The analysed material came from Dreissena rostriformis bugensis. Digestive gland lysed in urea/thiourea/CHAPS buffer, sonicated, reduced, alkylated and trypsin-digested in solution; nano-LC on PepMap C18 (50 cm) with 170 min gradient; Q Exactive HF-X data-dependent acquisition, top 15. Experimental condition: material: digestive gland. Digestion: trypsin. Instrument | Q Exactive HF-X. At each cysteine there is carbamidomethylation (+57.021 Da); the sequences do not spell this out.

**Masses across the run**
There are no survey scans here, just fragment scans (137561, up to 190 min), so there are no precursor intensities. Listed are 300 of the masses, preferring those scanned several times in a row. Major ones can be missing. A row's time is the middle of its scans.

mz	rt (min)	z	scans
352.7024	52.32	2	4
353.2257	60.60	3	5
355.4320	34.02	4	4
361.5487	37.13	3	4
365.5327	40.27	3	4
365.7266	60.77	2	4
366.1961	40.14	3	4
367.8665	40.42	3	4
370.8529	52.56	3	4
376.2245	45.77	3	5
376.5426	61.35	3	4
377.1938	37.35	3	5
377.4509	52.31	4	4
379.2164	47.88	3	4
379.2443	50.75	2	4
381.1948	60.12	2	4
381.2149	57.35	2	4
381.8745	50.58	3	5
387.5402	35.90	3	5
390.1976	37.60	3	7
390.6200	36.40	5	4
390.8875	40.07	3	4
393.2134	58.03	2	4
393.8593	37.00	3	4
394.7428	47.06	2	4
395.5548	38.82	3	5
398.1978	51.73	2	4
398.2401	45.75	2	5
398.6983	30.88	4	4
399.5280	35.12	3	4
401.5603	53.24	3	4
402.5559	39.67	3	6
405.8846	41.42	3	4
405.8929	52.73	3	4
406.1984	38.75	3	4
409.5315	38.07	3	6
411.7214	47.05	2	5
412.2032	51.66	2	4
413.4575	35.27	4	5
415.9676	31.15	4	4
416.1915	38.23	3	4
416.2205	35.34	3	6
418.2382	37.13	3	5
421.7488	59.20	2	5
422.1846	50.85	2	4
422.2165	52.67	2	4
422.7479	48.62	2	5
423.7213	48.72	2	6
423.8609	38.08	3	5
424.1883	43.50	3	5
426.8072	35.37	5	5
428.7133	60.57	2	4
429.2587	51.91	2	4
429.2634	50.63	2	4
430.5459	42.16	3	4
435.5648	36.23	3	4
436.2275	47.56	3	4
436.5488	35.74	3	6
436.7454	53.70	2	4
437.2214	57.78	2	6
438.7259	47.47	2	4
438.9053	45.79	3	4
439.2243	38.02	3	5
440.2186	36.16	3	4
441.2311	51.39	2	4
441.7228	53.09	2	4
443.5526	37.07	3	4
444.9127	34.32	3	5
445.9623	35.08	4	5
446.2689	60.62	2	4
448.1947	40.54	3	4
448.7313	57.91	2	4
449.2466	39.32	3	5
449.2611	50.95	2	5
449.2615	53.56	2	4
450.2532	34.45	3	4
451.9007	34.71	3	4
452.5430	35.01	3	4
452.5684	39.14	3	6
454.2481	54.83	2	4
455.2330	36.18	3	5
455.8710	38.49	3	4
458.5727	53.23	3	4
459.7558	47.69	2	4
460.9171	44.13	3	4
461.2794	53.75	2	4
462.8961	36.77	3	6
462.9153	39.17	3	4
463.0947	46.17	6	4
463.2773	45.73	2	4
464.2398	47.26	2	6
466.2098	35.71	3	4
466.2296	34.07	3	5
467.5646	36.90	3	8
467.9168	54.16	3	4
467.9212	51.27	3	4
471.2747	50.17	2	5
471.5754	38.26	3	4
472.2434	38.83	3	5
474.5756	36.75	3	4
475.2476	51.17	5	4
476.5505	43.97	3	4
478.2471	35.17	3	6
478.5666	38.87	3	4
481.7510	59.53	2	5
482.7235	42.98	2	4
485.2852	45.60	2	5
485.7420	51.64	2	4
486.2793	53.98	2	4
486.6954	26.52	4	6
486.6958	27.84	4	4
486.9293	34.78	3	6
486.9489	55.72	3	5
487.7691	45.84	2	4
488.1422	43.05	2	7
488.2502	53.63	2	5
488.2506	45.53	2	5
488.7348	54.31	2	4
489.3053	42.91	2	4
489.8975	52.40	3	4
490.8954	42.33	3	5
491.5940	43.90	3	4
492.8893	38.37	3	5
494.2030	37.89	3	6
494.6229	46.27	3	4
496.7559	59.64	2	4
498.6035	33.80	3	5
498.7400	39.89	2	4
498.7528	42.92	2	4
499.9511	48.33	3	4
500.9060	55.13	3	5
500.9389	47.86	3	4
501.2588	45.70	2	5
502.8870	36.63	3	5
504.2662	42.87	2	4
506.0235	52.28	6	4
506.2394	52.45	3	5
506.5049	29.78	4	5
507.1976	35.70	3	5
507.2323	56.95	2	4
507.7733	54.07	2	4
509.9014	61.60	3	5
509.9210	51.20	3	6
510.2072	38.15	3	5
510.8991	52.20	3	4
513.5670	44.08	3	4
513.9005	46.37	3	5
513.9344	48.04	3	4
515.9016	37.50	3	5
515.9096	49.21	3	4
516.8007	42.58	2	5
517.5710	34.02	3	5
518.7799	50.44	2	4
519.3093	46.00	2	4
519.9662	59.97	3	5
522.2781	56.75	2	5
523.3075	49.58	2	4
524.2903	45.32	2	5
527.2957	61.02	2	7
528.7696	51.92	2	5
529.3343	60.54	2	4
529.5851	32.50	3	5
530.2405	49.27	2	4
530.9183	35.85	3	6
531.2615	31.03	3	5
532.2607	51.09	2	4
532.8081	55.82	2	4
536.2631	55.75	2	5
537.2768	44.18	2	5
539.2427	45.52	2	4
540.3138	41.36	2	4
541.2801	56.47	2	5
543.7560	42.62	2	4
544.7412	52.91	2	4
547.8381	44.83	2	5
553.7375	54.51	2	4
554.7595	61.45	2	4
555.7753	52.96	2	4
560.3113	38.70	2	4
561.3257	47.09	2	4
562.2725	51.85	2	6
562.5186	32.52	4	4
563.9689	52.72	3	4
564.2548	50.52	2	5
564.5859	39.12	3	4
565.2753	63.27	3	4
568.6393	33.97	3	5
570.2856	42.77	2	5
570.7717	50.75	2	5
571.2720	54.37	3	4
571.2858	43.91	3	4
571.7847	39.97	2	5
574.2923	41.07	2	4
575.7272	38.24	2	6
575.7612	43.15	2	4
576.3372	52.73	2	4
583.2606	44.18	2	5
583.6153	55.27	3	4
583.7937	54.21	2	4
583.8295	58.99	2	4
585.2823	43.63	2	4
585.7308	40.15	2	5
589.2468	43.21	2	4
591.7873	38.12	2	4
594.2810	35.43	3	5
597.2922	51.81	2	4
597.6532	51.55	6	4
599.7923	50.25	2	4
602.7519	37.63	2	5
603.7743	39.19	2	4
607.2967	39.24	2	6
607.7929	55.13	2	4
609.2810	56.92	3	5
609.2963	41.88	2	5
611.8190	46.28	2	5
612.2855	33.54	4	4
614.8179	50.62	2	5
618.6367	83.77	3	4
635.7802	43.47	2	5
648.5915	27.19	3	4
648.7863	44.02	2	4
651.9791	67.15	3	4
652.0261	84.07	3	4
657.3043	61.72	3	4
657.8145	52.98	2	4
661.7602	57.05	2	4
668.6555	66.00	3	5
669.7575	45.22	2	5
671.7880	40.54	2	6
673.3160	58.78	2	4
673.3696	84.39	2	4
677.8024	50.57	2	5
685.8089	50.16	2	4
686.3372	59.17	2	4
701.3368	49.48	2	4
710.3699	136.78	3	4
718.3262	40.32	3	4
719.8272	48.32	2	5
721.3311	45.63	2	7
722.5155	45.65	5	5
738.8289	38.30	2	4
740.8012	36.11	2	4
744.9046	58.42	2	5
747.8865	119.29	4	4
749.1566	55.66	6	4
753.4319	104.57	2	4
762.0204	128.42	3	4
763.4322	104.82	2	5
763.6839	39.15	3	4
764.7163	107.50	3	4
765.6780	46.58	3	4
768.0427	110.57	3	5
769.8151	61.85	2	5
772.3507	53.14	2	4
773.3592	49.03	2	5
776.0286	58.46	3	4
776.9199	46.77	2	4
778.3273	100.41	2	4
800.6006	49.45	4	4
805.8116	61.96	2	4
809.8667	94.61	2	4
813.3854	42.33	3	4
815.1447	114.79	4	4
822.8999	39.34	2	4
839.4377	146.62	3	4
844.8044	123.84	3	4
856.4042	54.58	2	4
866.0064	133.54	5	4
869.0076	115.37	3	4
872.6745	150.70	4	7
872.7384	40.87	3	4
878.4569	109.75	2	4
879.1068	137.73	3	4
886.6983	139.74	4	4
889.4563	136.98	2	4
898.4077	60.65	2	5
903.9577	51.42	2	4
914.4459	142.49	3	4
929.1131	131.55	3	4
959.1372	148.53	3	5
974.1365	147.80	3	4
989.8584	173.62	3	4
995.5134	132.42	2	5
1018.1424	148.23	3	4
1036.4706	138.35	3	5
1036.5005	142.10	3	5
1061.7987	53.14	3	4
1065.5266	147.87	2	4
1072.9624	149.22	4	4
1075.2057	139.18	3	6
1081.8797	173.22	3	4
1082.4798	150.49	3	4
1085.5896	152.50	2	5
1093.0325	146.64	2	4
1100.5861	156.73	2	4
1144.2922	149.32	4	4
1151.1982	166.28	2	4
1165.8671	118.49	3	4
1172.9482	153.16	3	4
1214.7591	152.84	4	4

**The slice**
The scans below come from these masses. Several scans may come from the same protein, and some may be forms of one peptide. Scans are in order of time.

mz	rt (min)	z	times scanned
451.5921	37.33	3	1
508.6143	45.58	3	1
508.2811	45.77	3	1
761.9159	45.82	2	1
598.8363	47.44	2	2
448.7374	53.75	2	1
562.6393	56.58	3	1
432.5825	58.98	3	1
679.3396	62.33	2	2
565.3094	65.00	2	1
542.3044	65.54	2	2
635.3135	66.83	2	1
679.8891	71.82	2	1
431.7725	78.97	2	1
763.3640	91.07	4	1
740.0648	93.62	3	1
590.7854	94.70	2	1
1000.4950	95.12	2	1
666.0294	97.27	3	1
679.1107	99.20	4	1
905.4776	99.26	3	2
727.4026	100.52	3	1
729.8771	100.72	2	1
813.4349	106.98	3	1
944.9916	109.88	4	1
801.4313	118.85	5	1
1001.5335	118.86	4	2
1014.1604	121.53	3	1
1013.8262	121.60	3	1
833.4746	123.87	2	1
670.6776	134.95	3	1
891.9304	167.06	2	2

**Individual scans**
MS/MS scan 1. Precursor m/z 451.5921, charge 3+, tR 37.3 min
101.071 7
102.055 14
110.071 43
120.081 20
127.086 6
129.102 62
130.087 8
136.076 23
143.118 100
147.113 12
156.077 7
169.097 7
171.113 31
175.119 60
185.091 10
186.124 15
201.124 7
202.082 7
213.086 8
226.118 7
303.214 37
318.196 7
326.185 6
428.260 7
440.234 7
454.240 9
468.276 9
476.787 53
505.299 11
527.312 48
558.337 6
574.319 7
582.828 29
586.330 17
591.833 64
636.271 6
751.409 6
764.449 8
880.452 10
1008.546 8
Candidates, best first: {"GLETPIRPGEKR": "very high, 98%"}
Source protein: Uncharacterized protein (DPMN_118122, A0A9D4JN80, Dreissena polymorpha)
Matched peaks:
  143.12 a2
  591.83 y10^2+
  175.12 y1
  476.79 y8^2+
  527.31 y9^2+
  303.21 y2
  171.11 b2
  582.83 y10-18^2+
  586.33 y5
  102.06 imm. E
  468.28 y8-17^2+
  428.26 y7^2+

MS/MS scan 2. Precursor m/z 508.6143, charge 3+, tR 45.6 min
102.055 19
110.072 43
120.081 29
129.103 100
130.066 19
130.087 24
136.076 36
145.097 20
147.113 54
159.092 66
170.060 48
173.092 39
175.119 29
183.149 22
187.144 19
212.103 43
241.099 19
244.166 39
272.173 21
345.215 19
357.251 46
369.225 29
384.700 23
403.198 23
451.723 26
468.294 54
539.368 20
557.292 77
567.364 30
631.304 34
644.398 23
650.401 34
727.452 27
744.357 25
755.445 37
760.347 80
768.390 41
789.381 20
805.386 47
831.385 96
Candidates, best first: {"RPITVTSPNPDTPK as its M+1 isotope": "very high, 99%"}
Source protein: Uncharacterized protein (DPMN_118122, A0A9D4JN80, Dreissena polymorpha)
Matched peaks:
  129.10 y1-18
  557.29 y5
  147.11 y1
  468.29 b4
  768.39 y7
  244.17 y2
  755.45 b7
  650.40 b6-18
  567.36 b5
  175.12 b3-18^2+
  727.45 a7
  130.09 y1-17
  384.70 y7^2+
  539.37 a5
  345.22 y3

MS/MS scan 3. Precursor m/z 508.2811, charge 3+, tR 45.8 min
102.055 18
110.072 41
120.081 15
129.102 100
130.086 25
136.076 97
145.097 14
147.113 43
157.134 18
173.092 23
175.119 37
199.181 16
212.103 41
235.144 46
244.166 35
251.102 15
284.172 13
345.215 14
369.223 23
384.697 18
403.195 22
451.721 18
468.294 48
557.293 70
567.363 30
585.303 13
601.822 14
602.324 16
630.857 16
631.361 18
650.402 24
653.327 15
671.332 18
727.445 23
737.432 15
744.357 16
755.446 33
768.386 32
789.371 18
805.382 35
Candidates, best first: {"RPITVTSPNPDTPK": "very high, 99%"}
Source protein: Uncharacterized protein (DPMN_118122, A0A9D4JN80, Dreissena polymorpha)
Matched peaks:
  129.10 y1-18
  557.29 y5
  468.29 b4
  147.11 y1
  212.10 int. PN
  175.12 b3-18^2+
  244.17 y2
  755.45 b7
  768.39 y7
  567.36 b5
  130.09 y1-17
  650.40 b6-18
  369.22 b7-18^2+
  727.45 a7
  384.70 y7^2+
  671.33 y6
  737.43 b7-18
  653.33 y6-18
  345.22 y3

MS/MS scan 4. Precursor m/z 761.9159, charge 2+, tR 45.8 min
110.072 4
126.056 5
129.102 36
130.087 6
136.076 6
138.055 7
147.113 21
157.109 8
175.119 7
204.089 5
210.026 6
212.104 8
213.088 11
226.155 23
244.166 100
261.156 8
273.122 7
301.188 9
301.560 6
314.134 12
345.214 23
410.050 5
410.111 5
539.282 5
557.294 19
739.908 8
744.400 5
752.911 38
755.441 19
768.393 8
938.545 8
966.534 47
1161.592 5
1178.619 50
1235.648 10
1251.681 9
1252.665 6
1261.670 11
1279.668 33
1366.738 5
The same neutral mass as scan 3, in a different charge state and at about the same time. The peaks in common include that scan's b7, y1, y2, y3, y5 and y7.
Candidates, best first: {"RPITVTSPNPDTPK": "high, 90%"}
Source protein: Uncharacterized protein (DPMN_118122, A0A9D4JN80, Dreissena polymorpha)
Matched peaks:
  244.17 y2
  1178.62 b11
  966.53 b9
  752.91 precursor-18^2+
  129.10 y1-18
  1279.67 b12
  345.21 y3
  226.16 y2-18
  147.11 y1
  557.29 y5
  755.44 b7
  314.13 int. PDT
  213.09 int. PD
  938.55 a9
  768.39 y7
  212.10 int. PN
  130.09 y1-17
  539.28 y5-18
  1161.59 b11-17

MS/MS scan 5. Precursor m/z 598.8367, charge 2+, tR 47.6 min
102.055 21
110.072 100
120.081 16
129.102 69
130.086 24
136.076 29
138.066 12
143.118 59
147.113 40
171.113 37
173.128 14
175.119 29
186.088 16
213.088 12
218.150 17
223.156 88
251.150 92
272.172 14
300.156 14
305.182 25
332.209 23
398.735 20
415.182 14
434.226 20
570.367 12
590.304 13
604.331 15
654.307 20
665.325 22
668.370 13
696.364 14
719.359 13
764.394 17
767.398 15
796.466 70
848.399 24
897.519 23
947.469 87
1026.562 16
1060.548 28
Compared with scan 1, the neutral mass is about 156.10 Da lighter. The peaks in common include that scan's b2. Shifted by that mass, divided by the ion's charge: scan 1's y2 to 147.11 (y1 here), y8^2+ to 398.74 (y7^2+ here).
Candidates, best first: {"GLETPIRPGEK": "moderate, 75%"}
Source protein: Uncharacterized protein (DPMN_118122, A0A9D4JN80, Dreissena polymorpha), if the peptide is right
Matched peaks:
  796.47 y7
  129.10 y1-18
  143.12 a2
  147.11 y1
  171.11 b2
  130.09 y1-17
  897.52 y8
  102.06 imm. E
  398.74 y7^2+
  1026.56 y9
  300.16 b3

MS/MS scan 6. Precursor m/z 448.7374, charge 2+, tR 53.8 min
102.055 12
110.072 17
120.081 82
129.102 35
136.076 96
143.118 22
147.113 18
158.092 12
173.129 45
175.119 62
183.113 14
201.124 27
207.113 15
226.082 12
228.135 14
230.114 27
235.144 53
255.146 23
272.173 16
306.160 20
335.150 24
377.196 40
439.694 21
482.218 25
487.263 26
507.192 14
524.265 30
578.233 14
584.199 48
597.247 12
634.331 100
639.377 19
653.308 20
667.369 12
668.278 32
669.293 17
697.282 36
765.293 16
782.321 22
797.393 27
Candidates, best first: {"VYFTNPR": "high, 90%"}
Source protein: Uncharacterized protein (DPMN_118122, A0A9D4JN80, Dreissena polymorpha)
Matched peaks:
  634.33 y5
  136.08 imm. Y
  120.08 imm. F
  175.12 y1
  235.14 a2
  797.39 y6
  487.26 y4
  255.15 y2-17
  272.17 y2
  158.09 y1-17

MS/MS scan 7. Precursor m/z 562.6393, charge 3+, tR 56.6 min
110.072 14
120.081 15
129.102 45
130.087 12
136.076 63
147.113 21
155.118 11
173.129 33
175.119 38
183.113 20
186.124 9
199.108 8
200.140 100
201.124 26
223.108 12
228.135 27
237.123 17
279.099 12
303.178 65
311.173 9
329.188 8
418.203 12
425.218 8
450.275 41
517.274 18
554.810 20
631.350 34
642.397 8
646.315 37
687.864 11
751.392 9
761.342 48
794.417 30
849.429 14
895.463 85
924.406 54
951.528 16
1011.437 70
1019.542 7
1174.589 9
Candidates, best first: {"KPTGKPDLPCQVFAK": "moderate, 80%"}
Source protein: Uncharacterized protein (DPMN_118122, A0A9D4JN80, Dreissena polymorpha), if the peptide is right
Matched peaks:
  200.14 y2-18
  129.10 y1-18
  201.12 y2-17
  147.11 y1
  183.11 y3^2+
  120.08 imm. F
  849.43 y7
  130.09 y1-17
  1174.59 y10
  425.22 y7^2+

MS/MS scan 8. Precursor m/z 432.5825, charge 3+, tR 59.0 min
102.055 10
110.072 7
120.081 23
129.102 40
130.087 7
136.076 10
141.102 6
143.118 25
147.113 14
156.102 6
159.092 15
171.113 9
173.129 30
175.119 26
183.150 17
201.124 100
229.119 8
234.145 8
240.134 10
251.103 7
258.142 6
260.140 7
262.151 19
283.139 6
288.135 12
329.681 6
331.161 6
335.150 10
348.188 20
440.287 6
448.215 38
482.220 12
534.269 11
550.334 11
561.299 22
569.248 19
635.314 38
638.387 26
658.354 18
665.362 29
Candidates, best first: {"GLEKPIPLGESR": "very high, 99%"}
Source protein: Uncharacterized protein (DPMN_118122, A0A9D4JN80, Dreissena polymorpha)
Matched peaks:
  448.22 y4
  638.39 b6
  175.12 y1
  143.12 a2
  561.30 y5
  262.15 y2
  658.35 y6
  102.06 imm. E
  171.11 b2
  329.68 y6^2+

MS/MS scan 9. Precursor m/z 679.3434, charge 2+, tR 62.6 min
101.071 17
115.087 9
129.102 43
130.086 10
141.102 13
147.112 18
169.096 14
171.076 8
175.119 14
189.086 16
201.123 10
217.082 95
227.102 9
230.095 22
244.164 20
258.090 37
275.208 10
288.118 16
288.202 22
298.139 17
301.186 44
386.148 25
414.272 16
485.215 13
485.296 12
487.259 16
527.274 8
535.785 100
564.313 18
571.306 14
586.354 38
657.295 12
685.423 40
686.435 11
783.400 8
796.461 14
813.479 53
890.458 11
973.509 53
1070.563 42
Candidates, best first: {"TDAPCQVTAIGPK": "very high, 99%"}
Source protein: Uncharacterized protein (DPMN_118122, A0A9D4JN80, Dreissena polymorpha)
Matched peaks:
  535.79 y10^2+
  217.08 b2
  813.48 y8
  973.51 y9
  301.19 y3
  129.10 y1-18
  1070.56 y10
  685.42 y7
  586.35 y6
  258.09 int. PC
  386.15 int. PCQ
  230.10 int. PC-28
  244.16 y2
  147.11 y1
  101.07 imm. Q
  487.26 y9^2+
  414.27 y4
  189.09 a2
  288.12 b3
  169.10 int. AP
  796.46 y8-17
  571.31 y11^2+
  485.22 int. PCQV
  141.10 int. AP-28
  130.09 y1-17
  201.12 int. VT
  527.27 y10-17^2+

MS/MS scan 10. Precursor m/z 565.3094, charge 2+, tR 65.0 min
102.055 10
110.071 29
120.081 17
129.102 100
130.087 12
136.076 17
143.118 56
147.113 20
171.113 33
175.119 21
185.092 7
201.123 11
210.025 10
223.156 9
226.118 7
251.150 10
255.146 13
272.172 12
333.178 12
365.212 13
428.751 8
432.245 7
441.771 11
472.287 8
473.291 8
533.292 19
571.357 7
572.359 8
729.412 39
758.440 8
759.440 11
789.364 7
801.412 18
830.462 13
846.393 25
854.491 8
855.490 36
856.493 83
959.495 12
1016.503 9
Candidates, best first: {"GLETPVTVGEK": "very high, 99%"}
Source protein: Uncharacterized protein (DPMN_118122, A0A9D4JN80, Dreissena polymorpha)
Matched peaks:
  129.10 y1-18
  143.12 a2
  729.41 y7
  171.11 b2
  147.11 y1
  533.29 y5
  365.21 y7^2+
  830.46 y8
  130.09 y1-17
  959.50 y9
  333.18 y3
  102.06 imm. E
  432.25 y4

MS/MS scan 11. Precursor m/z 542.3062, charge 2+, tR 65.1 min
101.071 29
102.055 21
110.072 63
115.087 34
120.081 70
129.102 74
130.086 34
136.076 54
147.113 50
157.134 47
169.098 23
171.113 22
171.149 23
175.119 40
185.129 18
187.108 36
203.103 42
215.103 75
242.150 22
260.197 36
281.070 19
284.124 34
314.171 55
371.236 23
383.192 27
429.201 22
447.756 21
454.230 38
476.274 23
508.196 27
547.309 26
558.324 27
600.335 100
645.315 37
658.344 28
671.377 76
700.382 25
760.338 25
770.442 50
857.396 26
Candidates, best first: {"VDVVAPADVAK": "very high, 99%"}
Source protein: Uncharacterized protein (DPMN_118122, A0A9D4JN80, Dreissena polymorpha)
Matched peaks:
  600.34 y6
  671.38 y7
  215.10 b2
  129.10 y1-18
  314.17 b3
  770.44 y8
  147.11 y1
  454.23 int. PADVA
  187.11 a2
  284.12 int. PAD
  130.09 y1-17
  383.19 int. PADV

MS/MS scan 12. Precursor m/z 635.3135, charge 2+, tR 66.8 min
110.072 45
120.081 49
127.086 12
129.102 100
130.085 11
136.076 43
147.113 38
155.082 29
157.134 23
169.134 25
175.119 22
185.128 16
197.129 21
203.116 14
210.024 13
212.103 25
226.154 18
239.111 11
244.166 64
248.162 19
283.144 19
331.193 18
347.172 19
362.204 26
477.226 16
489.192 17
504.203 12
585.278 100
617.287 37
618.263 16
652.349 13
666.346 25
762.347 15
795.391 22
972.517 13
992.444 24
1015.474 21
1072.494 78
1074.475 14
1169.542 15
Candidates, best first: {"VPGGYESTFSPK as its M+1 isotope": "very high, 99%"}
Source protein: Uncharacterized protein (DPMN_118122, A0A9D4JN80, Dreissena polymorpha)
Matched peaks:
  129.10 y1-18
  585.28 y11^2+
  1072.49 y10
  244.17 y2
  120.08 imm. F
  136.08 imm. Y
  147.11 y1
  155.08 int. PG
  212.10 int. PGG
  666.35 y6
  169.13 a2
  795.39 y7
  197.13 b2
  1015.47 y9
  226.15 a3
  1169.54 y11
  127.09 int. PG-28
  130.09 y1-17

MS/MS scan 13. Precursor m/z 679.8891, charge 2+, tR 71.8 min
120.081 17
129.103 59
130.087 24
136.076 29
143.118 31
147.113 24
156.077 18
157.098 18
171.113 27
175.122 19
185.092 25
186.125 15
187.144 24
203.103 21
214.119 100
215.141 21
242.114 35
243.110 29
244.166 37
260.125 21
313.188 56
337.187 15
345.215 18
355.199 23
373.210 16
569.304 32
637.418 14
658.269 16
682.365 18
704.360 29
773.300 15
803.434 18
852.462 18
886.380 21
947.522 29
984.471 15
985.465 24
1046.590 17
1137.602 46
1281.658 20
Candidates, best first: {"VNVVFADKEIPK": "high, 85%"}
Source protein: Uncharacterized protein (DPMN_118122, A0A9D4JN80, Dreissena polymorpha)
Matched peaks:
  214.12 b2
  129.10 y1-18
  313.19 b3
  244.17 y2
  947.52 y8
  147.11 y1
  130.09 y1-17
  120.08 imm. F
  1046.59 y9
  186.13 a2

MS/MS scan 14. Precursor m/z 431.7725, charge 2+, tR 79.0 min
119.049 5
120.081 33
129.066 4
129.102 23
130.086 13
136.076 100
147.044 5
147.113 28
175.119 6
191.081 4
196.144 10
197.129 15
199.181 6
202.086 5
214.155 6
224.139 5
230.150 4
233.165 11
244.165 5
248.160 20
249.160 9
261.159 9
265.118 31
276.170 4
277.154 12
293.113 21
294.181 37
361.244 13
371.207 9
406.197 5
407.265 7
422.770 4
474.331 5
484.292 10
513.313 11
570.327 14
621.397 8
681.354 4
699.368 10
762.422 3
Candidates, best first: {"QIFIITK": "high, 95%"}
Source protein: Uncharacterized protein (DPMN_118122, A0A9D4JN80, Dreissena polymorpha)
Matched peaks:
  120.08 imm. F
  147.11 y1
  129.10 y1-18
  248.16 y2
  130.09 y1-17
  361.24 y3
  484.29 b4-18
  371.21 b3-18
  621.40 y5
  214.16 a2
  224.14 b2-18
  474.33 y4
  230.15 y2-18
  422.77 precursor-18^2+

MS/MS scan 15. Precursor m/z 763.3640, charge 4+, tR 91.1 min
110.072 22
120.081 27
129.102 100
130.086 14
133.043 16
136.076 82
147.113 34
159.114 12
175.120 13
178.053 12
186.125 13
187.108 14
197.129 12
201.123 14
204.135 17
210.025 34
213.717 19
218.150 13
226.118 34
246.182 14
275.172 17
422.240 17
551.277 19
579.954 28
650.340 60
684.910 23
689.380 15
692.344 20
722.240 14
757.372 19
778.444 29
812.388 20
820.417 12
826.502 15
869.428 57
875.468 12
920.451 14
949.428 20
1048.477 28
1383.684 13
Candidates, best first: {"KVPDGYECVYTPQEGGDNYVKVEFAGK as its M+1 isotope": "high, 90%"}
Source protein: Uncharacterized protein (DPMN_118122, A0A9D4JN80, Dreissena polymorpha)
Matched peaks:
  129.10 y1-18
  136.08 imm. Y
  650.34 y6
  869.43 y16^2+
  147.11 y1
  226.12 int. PQ
  778.44 y7
  579.95 y16^3+
  1048.48 b9
  120.08 imm. F
  692.34 y13^2+
  949.43 b25^3+
  812.39 y15-17^2+
  551.28 y5
  204.14 y2
  422.24 y4
  275.17 y3
  133.04 imm. C(cam)
  722.24 int. PDGYEC
  130.09 y1-17
  187.11 y2-17
  186.13 y2-18
  1383.68 y13
  197.13 int. VP

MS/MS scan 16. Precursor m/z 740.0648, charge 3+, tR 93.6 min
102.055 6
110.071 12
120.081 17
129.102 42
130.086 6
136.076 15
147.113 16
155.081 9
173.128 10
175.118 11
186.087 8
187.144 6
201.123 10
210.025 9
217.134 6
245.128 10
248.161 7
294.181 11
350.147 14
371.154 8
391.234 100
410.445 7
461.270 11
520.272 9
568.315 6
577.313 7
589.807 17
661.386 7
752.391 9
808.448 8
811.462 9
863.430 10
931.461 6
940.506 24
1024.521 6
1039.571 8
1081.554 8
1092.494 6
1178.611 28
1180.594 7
Candidates, best first: {"VKVEVAGQEVPGSEFTVNVTK as its M+1 isotope": "very high, 99%"}
Source protein: Uncharacterized protein (DPMN_118122, A0A9D4JN80, Dreissena polymorpha)
Matched peaks:
  129.10 y1-18
  1178.61 y11
  940.51 b9
  589.81 y11^2+
  120.08 imm. F
  147.11 y1
  461.27 y4
  811.46 b8
  1081.55 y10
  1039.57 b10
  808.45 y7
  371.15 int. PGSE
  248.16 y2
  661.39 y6
  1024.52 y9
  102.06 imm. E
  130.09 y1-17

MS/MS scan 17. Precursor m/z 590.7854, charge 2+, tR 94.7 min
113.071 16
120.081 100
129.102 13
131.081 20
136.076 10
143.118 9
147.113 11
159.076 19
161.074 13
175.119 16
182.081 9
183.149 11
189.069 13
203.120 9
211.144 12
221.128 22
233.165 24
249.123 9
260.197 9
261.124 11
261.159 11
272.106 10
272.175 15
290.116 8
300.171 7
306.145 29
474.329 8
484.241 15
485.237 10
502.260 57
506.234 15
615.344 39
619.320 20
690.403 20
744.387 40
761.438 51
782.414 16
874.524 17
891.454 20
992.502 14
Candidates, best first: {"GMTFELPTER": "very high, 99%"}
Source protein: Uncharacterized protein (DPMN_118122, A0A9D4JN80, Dreissena polymorpha)
Matched peaks:
  120.08 imm. F
  502.26 y4
  744.39 y6
  615.34 y5
  221.13 int. TF-28
  891.45 y7
  175.12 y1
  992.50 y8
  161.07 a2
  189.07 b2
  211.14 int. LP
  183.15 int. LP-28
  485.24 y4-17
  272.11 b3-18
  249.12 int. TF
  290.12 b3

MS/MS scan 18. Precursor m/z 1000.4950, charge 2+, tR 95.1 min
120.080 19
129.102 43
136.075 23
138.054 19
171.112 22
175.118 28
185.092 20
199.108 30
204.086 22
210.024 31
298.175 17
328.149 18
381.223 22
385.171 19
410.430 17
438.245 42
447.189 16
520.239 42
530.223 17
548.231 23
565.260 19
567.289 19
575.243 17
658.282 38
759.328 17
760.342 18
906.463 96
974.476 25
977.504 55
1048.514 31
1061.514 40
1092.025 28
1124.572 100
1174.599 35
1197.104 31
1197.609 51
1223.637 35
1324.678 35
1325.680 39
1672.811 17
Candidates, best first: {"TPEGYQTVFAPLEEGPHK": "very high, 99%"}
Source protein: Uncharacterized protein (DPMN_118122, A0A9D4JN80, Dreissena polymorpha)
Matched peaks:
  1124.57 y10
  906.46 y8
  977.50 y9
  129.10 y1-18
  520.24 a5
  438.25 y4
  1325.68 y12 isotope
  658.28 b6-18
  1324.68 y12
  1223.64 y11
  199.11 b2
  136.08 imm. Y
  548.23 b5
  381.22 y3
  171.11 a2
  385.17 b4
  120.08 imm. F
  567.29 y5
  328.15 b3
  759.33 b7-18
  530.22 b5-18
  1672.81 y15
  575.24 int. PEGYQ
  447.19 int. PEGY

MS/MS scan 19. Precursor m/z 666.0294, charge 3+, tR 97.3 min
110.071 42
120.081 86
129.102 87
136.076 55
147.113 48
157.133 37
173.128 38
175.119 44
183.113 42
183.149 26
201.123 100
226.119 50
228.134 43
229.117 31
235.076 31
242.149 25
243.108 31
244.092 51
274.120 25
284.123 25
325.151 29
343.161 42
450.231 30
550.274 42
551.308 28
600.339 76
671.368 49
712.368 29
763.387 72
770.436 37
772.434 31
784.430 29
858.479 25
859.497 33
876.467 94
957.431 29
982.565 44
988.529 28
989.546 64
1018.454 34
Against scan 11, this peptide measures about 912.47 Da heavier. The peaks in common include scan 11's y1, y6, y7 and y8.
Candidates, best first: {"EVPQSPFKVDVVAPADVAK": "high, 90%"}
Source protein: Uncharacterized protein (DPMN_118122, A0A9D4JN80, Dreissena polymorpha)
Matched peaks:
  201.12 a2
  129.10 y1-18
  120.08 imm. F
  600.34 y6
  671.37 y7
  147.11 y1
  770.44 y8
  229.12 b2
  284.12 int. PAD

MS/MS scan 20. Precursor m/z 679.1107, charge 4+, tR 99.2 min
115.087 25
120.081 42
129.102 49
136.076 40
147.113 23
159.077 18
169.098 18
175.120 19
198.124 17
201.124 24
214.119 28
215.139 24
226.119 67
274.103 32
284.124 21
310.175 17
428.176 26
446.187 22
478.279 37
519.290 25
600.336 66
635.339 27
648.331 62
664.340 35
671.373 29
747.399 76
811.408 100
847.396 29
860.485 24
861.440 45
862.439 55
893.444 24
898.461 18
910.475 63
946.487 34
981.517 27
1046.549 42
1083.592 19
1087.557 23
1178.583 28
Compared with scan 19, this peptide measures about 717.35 Da heavier. Recurring here: scan 19's y1, y6 and y7.
Candidates, best first: {"VNFDNKEVPQSPFKVDVVAPADVAK": "high, 90%"}
Source protein: Uncharacterized protein (DPMN_118122, A0A9D4JN80, Dreissena polymorpha)
Matched peaks:
  600.34 y6
  129.10 y1-18
  120.08 imm. F
  671.37 y7
  847.40 b7
  214.12 b2
  201.12 y2-17
  147.11 y1
Probably mixed in: ELMKDYLVGEIVESERK [z=3] - y4 519.29, y5 648.33, y6 747.40, y7 860.49, b7 893.44, y9 1046.55, b10 1178.58

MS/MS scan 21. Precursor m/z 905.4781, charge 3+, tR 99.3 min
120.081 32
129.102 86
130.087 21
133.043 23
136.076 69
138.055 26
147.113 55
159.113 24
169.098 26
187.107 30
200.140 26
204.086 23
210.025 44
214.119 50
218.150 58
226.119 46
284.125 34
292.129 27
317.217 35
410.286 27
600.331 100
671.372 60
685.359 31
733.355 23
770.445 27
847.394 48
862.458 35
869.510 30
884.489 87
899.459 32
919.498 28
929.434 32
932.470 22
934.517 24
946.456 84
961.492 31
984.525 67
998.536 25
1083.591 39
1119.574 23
Candidates, best first: {"VNFDNKEVPQSPFKVDVVAPADVAK as its M+1 isotope": "very high, 99%"}
Source protein: Uncharacterized protein (DPMN_118122, A0A9D4JN80, Dreissena polymorpha)
Matched peaks:
  600.33 y6
  884.49 y17^2+
  129.10 y1-18
  946.46 b8
  984.53 y10
  671.37 y7
  218.15 y2
  147.11 y1
  214.12 b2
  847.39 b7
  226.12 int. PQ
  1083.59 y11
  317.22 y3
  284.13 int. PAD
  899.46 precursor-17^3+
  120.08 imm. F
  929.43 b8-17
  869.51 y9
  770.45 y8
  169.10 int. AP
  200.14 y2-18
  998.54 y19^2+
  159.11 y3^2+
  130.09 y1-17

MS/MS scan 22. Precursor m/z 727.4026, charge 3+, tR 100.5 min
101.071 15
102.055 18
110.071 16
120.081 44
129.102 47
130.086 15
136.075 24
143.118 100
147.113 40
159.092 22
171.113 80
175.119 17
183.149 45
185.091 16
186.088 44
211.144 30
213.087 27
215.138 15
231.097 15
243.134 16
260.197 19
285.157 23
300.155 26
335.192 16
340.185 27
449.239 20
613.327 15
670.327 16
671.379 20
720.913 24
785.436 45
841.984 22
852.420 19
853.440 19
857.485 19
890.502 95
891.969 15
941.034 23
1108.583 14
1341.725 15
Candidates, best first: {"GLETPIEVGEIRPVQINTSK": "very high, 99%"}
Source protein: Uncharacterized protein (DPMN_118122, A0A9D4JN80, Dreissena polymorpha)
Matched peaks:
  143.12 a2
  890.50 y16^2+
  171.11 b2
  129.10 y1-18
  785.44 y14^2+
  183.15 int. PI-28
  147.11 y1
  211.14 int. PI
  340.19 int. PIE
  213.09 int. ET-18
  300.16 b3
  720.91 y13^2+
  941.03 y17^2+
  841.98 y15^2+
  159.09 y3-18^2+
  671.38 y12^2+
  449.24 y4
  857.49 b16-18^2+
  102.06 imm. E
  243.13 int. LE
  335.19 y3
  130.09 y1-17
  101.07 imm. Q
  231.10 int. ET
  215.14 int. LE-28

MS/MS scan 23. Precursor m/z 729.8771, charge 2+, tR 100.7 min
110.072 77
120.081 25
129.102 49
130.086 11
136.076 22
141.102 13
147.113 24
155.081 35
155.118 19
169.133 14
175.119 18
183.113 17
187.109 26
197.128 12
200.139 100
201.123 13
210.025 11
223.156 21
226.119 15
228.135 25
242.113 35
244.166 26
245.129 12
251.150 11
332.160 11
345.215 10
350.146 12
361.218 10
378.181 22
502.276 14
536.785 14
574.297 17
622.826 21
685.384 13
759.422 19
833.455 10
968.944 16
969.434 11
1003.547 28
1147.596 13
Candidates, best first: {"DVPGSPFSVEVTPK": "very high, 99%"}
Source protein: Uncharacterized protein (DPMN_118122, A0A9D4JN80, Dreissena polymorpha)
Matched peaks:
  129.10 y1-18
  242.11 int. PGS
  1003.55 y9
  187.11 a2
  244.17 y2
  120.08 imm. F
  147.11 y1
  622.83 y12^2+
  759.42 y7
  574.30 y11^2+
  502.28 y9^2+
  536.79 y10-18^2+
  1147.60 y11
  130.09 y1-17
  332.16 int. SPF
  345.22 y3

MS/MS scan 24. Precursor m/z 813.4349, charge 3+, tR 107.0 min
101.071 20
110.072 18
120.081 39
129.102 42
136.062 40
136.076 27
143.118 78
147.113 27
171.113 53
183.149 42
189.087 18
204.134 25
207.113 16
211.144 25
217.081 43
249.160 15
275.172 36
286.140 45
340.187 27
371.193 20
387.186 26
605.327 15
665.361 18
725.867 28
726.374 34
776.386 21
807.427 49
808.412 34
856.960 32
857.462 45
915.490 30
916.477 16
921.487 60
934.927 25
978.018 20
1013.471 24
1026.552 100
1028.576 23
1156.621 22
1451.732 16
Candidates, best first: {"GLDTPIEVGEVRPIEIDTTQAGK": "high, 90%"}
Source protein: Uncharacterized protein (DPMN_118122, A0A9D4JN80, Dreissena polymorpha)
Matched peaks:
  1026.55 y19^2+
  143.12 a2
  921.49 y17^2+
  171.11 b2
  807.43 y15^2+
  857.46 y16^2+ isotope
  286.14 b3
  217.08 int. DT
  183.15 int. PI-28
  129.10 y1-18
  275.17 y3
  726.37 b7
  856.96 y16^2+
  340.19 int. PIE
  147.11 y1
  387.19 b4
  204.13 y2
  211.14 int. PI
  978.02 y18^2+
  101.07 imm. Q
  189.09 int. DT-28
  605.33 y6

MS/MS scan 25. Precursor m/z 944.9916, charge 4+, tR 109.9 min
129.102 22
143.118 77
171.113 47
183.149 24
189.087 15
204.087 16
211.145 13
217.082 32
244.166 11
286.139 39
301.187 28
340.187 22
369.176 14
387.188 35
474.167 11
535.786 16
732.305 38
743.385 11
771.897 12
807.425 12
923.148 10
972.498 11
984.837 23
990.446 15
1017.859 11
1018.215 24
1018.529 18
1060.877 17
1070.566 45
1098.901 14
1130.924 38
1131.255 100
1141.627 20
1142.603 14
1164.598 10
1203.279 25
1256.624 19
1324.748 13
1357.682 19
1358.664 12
Against scan 24, this peptide measures about 1338.65 Da heavier. Recurring here: that scan's b2, b3 and b4.
Candidates, best first: {"GLDTPIEVGEVRPIEIDTTQAGKTDAPCQVTAIGPK": "high, 90%"}
Source protein: Uncharacterized protein (DPMN_118122, A0A9D4JN80, Dreissena polymorpha)
Matched peaks:
  1131.26 y32^3+ isotope
  143.12 a2
  171.11 b2
  1070.57 y10
  286.14 b3
  1130.92 y32^3+
  387.19 b4
  217.08 int. DT
  301.19 y3
  183.15 int. PI-28
  984.84 y28^3+
  340.19 int. PIE
  129.10 y1-18
  1256.62 y12
  1357.68 y13
  1018.53 b19^2+
  1060.88 y30^3+
  535.79 y10^2+
  189.09 int. DT-28
  369.18 b4-18
  211.15 int. PI
  807.43 y16^2+
  771.90 y15^2+
  244.17 y2
  972.50 y19^2+
  1017.86 y29^3+
  743.39 y14^2+
  1164.60 y33^3+

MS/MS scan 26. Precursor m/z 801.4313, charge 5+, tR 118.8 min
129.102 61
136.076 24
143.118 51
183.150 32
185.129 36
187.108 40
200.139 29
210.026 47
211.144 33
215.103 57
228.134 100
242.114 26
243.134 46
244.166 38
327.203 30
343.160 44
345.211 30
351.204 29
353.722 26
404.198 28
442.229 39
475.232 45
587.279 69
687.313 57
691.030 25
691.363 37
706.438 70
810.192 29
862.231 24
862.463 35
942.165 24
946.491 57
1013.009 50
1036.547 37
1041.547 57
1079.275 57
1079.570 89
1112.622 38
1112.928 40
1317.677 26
Candidates, best first: {"VDVGAVQVLGLEEPIKVGEPRPITIMTSTTGKPDAPCK": "low, 60%"}
Source protein: Uncharacterized protein (DPMN_118122, A0A9D4JN80, Dreissena polymorpha), if the peptide is right
Matched peaks:
  228.13 int. VGA
  129.10 y1-18
  687.31 y6
  1041.55 y29^3+
  215.10 b2
  475.23 y4
  343.16 int. DVGA
  187.11 a2
  442.23 b5
  691.36 y19^3+ isotope
  327.20 int. VQV
  404.20 y3
  691.03 y19^3+

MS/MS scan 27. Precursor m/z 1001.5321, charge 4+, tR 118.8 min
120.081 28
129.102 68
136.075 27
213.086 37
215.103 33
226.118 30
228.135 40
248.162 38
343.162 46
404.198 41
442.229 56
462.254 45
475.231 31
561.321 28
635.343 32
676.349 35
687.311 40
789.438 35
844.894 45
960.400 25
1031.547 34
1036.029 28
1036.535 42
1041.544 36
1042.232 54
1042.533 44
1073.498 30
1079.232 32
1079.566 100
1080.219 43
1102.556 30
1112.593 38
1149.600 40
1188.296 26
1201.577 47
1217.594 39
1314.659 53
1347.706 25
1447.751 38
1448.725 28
Candidates, best first: {"VDVGAVQVLGLEEPIKVGEPRPITIMTSTTGKPDAPCK": "low, 60%"}
Source protein: Uncharacterized protein (DPMN_118122, A0A9D4JN80, Dreissena polymorpha), if the peptide is right
Matched peaks:
  1079.57 y30^3+ isotope
  129.10 y1-18
  442.23 b5
  343.16 int. DVGA
  1036.54 y19^2+ isotope
  404.20 y3
  228.14 int. VGA
  687.31 y6
  1041.54 y29^3+
  215.10 b2
  1079.23 y30^3+
  475.23 y4
  1036.03 y19^2+
  1347.71 y25^2+

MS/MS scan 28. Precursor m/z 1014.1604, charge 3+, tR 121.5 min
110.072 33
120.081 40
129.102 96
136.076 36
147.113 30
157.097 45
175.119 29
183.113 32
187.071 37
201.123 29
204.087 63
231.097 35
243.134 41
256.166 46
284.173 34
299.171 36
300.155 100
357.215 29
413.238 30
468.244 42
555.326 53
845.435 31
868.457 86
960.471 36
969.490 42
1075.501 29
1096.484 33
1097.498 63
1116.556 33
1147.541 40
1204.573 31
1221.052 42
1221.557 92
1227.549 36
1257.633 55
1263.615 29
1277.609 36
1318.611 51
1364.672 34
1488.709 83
Candidates, best first: {"GVVTELFTTTTAEGHETFFTPTDLGTHK as its M+3 isotope": "high, 90%"}
Source protein: Uncharacterized protein (DPMN_118122, A0A9D4JN80, Dreissena polymorpha)
Matched peaks:
  300.16 int. TPT
  129.10 a2
  868.46 y8
  555.33 y5
  256.17 b3
  157.10 b2
  468.24 b5-18
  969.49 y9
  120.08 imm. F
  1364.67 y12
  284.17 y2
  1116.56 y10
  110.07 imm. H
  147.11 y1
  357.22 b4
  1263.62 y11

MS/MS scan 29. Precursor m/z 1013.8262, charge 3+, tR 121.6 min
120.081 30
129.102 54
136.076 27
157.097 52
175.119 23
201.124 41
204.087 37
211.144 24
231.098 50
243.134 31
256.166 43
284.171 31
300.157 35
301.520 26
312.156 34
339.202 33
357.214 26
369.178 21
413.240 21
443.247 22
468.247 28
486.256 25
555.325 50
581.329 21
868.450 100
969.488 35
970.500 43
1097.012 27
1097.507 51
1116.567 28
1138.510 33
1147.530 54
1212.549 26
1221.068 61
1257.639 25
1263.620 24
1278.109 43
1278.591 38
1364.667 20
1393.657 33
Candidates, best first: {"GVVTELFTTTTAEGHETFFTPTDLGTHK as its M+2 isotope": "high, 90%"}
Source protein: Uncharacterized protein (DPMN_118122, A0A9D4JN80, Dreissena polymorpha)
Matched peaks:
  868.45 y8
  129.10 a2
  157.10 b2
  555.33 y5
  231.10 int. TE
  256.17 b3
  970.50 y9 isotope
  201.12 int. VT
  300.16 int. TPT
  969.49 y9
  339.20 b4-18
  284.17 y2
  243.13 int. EL
  120.08 imm. F
  1116.57 y10
  468.25 b5-18
  357.21 b4
  486.26 b5
  1263.62 y11
  443.25 int. VTEL
  581.33 b6-18
  1364.67 y12

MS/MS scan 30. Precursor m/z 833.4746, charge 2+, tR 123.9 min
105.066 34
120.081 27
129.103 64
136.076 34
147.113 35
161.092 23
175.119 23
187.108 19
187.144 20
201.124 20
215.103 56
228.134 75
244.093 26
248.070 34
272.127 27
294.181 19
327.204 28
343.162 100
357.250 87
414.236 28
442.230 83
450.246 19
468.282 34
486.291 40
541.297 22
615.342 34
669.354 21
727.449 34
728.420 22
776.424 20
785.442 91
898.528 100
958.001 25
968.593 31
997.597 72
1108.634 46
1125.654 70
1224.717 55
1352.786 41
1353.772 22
Candidates, best first: {"VDVGAVQVLGLEEPIK": "very high, 99%"}
Source protein: Uncharacterized protein (DPMN_118122, A0A9D4JN80, Dreissena polymorpha)
Matched peaks:
  343.16 int. DVGA
  898.53 y8
  785.44 y7
  357.25 y3
  442.23 b5
  228.13 int. VQ
  997.60 y9
  1125.65 y10
  129.10 y1-18
  215.10 b2
  1224.72 y11
  1108.63 y10-17
  1352.79 y13
  486.29 y4
  147.11 y1
  615.34 y5
  468.28 y4-18
  414.24 a5
  327.20 int. VQV
  272.13 int. DVG
  728.42 y6
  541.30 b6
  669.35 b7
  187.11 a2

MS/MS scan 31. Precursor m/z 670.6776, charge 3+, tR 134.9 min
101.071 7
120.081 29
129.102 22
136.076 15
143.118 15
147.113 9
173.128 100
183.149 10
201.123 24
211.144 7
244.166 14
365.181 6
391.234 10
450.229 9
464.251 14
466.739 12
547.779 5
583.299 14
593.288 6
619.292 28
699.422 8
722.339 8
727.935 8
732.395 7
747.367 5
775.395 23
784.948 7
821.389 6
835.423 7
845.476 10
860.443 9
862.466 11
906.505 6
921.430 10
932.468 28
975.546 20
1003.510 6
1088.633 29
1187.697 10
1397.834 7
Candidates, best first: {"VKDGFEALFAPLEEGPYK": "very high, 98%"}
Source protein: Uncharacterized protein (DPMN_118122, A0A9D4JN80, Dreissena polymorpha)
Matched peaks:
  120.08 imm. F
  932.47 y8
  129.10 y1-18
  136.08 imm. Y
  464.25 y4
  466.74 y8^2+
  147.11 y1
  860.44 b8
  722.34 y6
  835.42 y7
  211.14 b2-17
  593.29 y5
  1003.51 y9
  365.18 b7-18^2+
  747.37 b7
Probably mixed in: TVSGVNGPLVILDEVKFPK [z=3] - b2 201.12, y2 244.17, y3 391.23, y7 862.47, y8 975.55, y9 1088.63, y10 1187.70, y12 1397.83

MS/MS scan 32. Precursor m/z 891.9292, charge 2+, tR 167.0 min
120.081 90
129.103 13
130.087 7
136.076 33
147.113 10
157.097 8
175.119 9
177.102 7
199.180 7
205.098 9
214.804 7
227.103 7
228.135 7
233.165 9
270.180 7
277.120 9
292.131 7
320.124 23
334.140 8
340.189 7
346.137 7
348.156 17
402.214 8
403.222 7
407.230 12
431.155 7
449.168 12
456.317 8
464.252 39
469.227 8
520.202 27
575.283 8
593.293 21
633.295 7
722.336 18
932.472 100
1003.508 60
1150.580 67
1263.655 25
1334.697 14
Against scan 31, the neutral mass is about 227.17 Da lighter. The peaks in common include scan 31's y1, y4, y5, y6, y8 and y9. Shifted by that mass: scan 31's b7 to 520.20 (b5 here).
Candidates, best first: {"DGFEALFAPLEEGPYK": "very high, 99%"}
Source protein: Uncharacterized protein (DPMN_118122, A0A9D4JN80, Dreissena polymorpha)
Matched peaks:
  932.47 y8
  120.08 imm. F
  1150.58 y10
  1003.51 y9
  464.25 y4
  136.08 imm. Y
  520.20 b5
  1263.66 y11
  320.12 b3
  593.29 y5
  722.34 y6
  348.16 int. FEA
  1334.70 y12
  129.10 y1-18
  407.23 y3
  449.17 b4
  147.11 y1
  205.10 int. GF
  277.12 int. FE
  469.23 int. PLEE
  334.14 int. GFE
  575.28 y5-18
  340.19 int. PLE
  633.30 b6
  431.16 b4-18
  177.10 int. GF-28
  130.09 y1-17
  292.13 a3

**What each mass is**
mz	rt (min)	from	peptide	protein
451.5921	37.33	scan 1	GLETPIRPGEKR	Uncharacterized protein (A0A9D4JN80)
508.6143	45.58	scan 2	RPITVTSPNPDTPK as its M+1 isotope	Uncharacterized protein (A0A9D4JN80)
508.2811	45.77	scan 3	RPITVTSPNPDTPK	Uncharacterized protein (A0A9D4JN80)
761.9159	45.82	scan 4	RPITVTSPNPDTPK	Uncharacterized protein (A0A9D4JN80)
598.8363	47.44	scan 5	GLETPIRPGEK (uncertain)	Uncharacterized protein (A0A9D4JN80), if the peptide is right
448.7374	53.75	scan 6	VYFTNPR	Uncharacterized protein (A0A9D4JN80)
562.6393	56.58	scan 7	KPTGKPDLPCQVFAK (uncertain)	Uncharacterized protein (A0A9D4JN80), if the peptide is right
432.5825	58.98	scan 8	GLEKPIPLGESR	Uncharacterized protein (A0A9D4JN80)
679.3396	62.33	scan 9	TDAPCQVTAIGPK	Uncharacterized protein (A0A9D4JN80)
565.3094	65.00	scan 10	GLETPVTVGEK	Uncharacterized protein (A0A9D4JN80)
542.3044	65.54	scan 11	VDVVAPADVAK	Uncharacterized protein (A0A9D4JN80)
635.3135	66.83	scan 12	VPGGYESTFSPK as its M+1 isotope	Uncharacterized protein (A0A9D4JN80)
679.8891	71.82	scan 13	VNVVFADKEIPK	Uncharacterized protein (A0A9D4JN80)
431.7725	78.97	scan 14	QIFIITK	Uncharacterized protein (A0A9D4JN80)
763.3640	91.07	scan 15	KVPDGYECVYTPQEGGDNYVKVEFAGK as its M+1 isotope	Uncharacterized protein (A0A9D4JN80)
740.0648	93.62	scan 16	VKVEVAGQEVPGSEFTVNVTK as its M+1 isotope	Uncharacterized protein (A0A9D4JN80)
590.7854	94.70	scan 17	GMTFELPTER	Uncharacterized protein (A0A9D4JN80)
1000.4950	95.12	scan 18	TPEGYQTVFAPLEEGPHK	Uncharacterized protein (A0A9D4JN80)
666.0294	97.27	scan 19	EVPQSPFKVDVVAPADVAK	Uncharacterized protein (A0A9D4JN80)
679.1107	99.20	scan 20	VNFDNKEVPQSPFKVDVVAPADVAK	Uncharacterized protein (A0A9D4JN80)
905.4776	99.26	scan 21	VNFDNKEVPQSPFKVDVVAPADVAK as its M+1 isotope	Uncharacterized protein (A0A9D4JN80)
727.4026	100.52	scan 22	GLETPIEVGEIRPVQINTSK	Uncharacterized protein (A0A9D4JN80)
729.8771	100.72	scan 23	DVPGSPFSVEVTPK	Uncharacterized protein (A0A9D4JN80)
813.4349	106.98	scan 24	GLDTPIEVGEVRPIEIDTTQAGK	Uncharacterized protein (A0A9D4JN80)
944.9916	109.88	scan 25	GLDTPIEVGEVRPIEIDTTQAGKTDAPCQVTAIGPK	Uncharacterized protein (A0A9D4JN80)
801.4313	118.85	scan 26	VDVGAVQVLGLEEPIKVGEPRPITIMTSTTGKPDAPCK (uncertain)	Uncharacterized protein (A0A9D4JN80), if the peptide is right
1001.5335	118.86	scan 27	VDVGAVQVLGLEEPIKVGEPRPITIMTSTTGKPDAPCK (uncertain)	Uncharacterized protein (A0A9D4JN80), if the peptide is right
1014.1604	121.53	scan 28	GVVTELFTTTTAEGHETFFTPTDLGTHK as its M+3 isotope	Uncharacterized protein (A0A9D4JN80)
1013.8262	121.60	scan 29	GVVTELFTTTTAEGHETFFTPTDLGTHK as its M+2 isotope	Uncharacterized protein (A0A9D4JN80)
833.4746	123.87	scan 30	VDVGAVQVLGLEEPIK	Uncharacterized protein (A0A9D4JN80)
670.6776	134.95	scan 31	VKDGFEALFAPLEEGPYK	Uncharacterized protein (A0A9D4JN80)
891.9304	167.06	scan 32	DGFEALFAPLEEGPYK	Uncharacterized protein (A0A9D4JN80)

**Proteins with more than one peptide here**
- Scans 1, 2, 3, 4, 6, 8, 9, 10, 11, 12, 13, 14, 15, 16, 17, 18, 19, 20, 21, 22, 23, 24, 25, 28, 29, 30, 31 and 32: 24 peptides of Uncharacterized protein (DPMN_118122, A0A9D4JN80, Dreissena polymorpha). These scans cover residues 1158-1169, 1281-1336, 1444-1479, 1543-1567, 1585-1602, 1612-1625, 1635-1653, 1701-1725, 1776-1787, 1870-1896, 1956-1965, 2110-2129, 2156-2185 and 2196-2211 of its 3838 residues. Scans 5, 7, 26 and 27 may belong here too.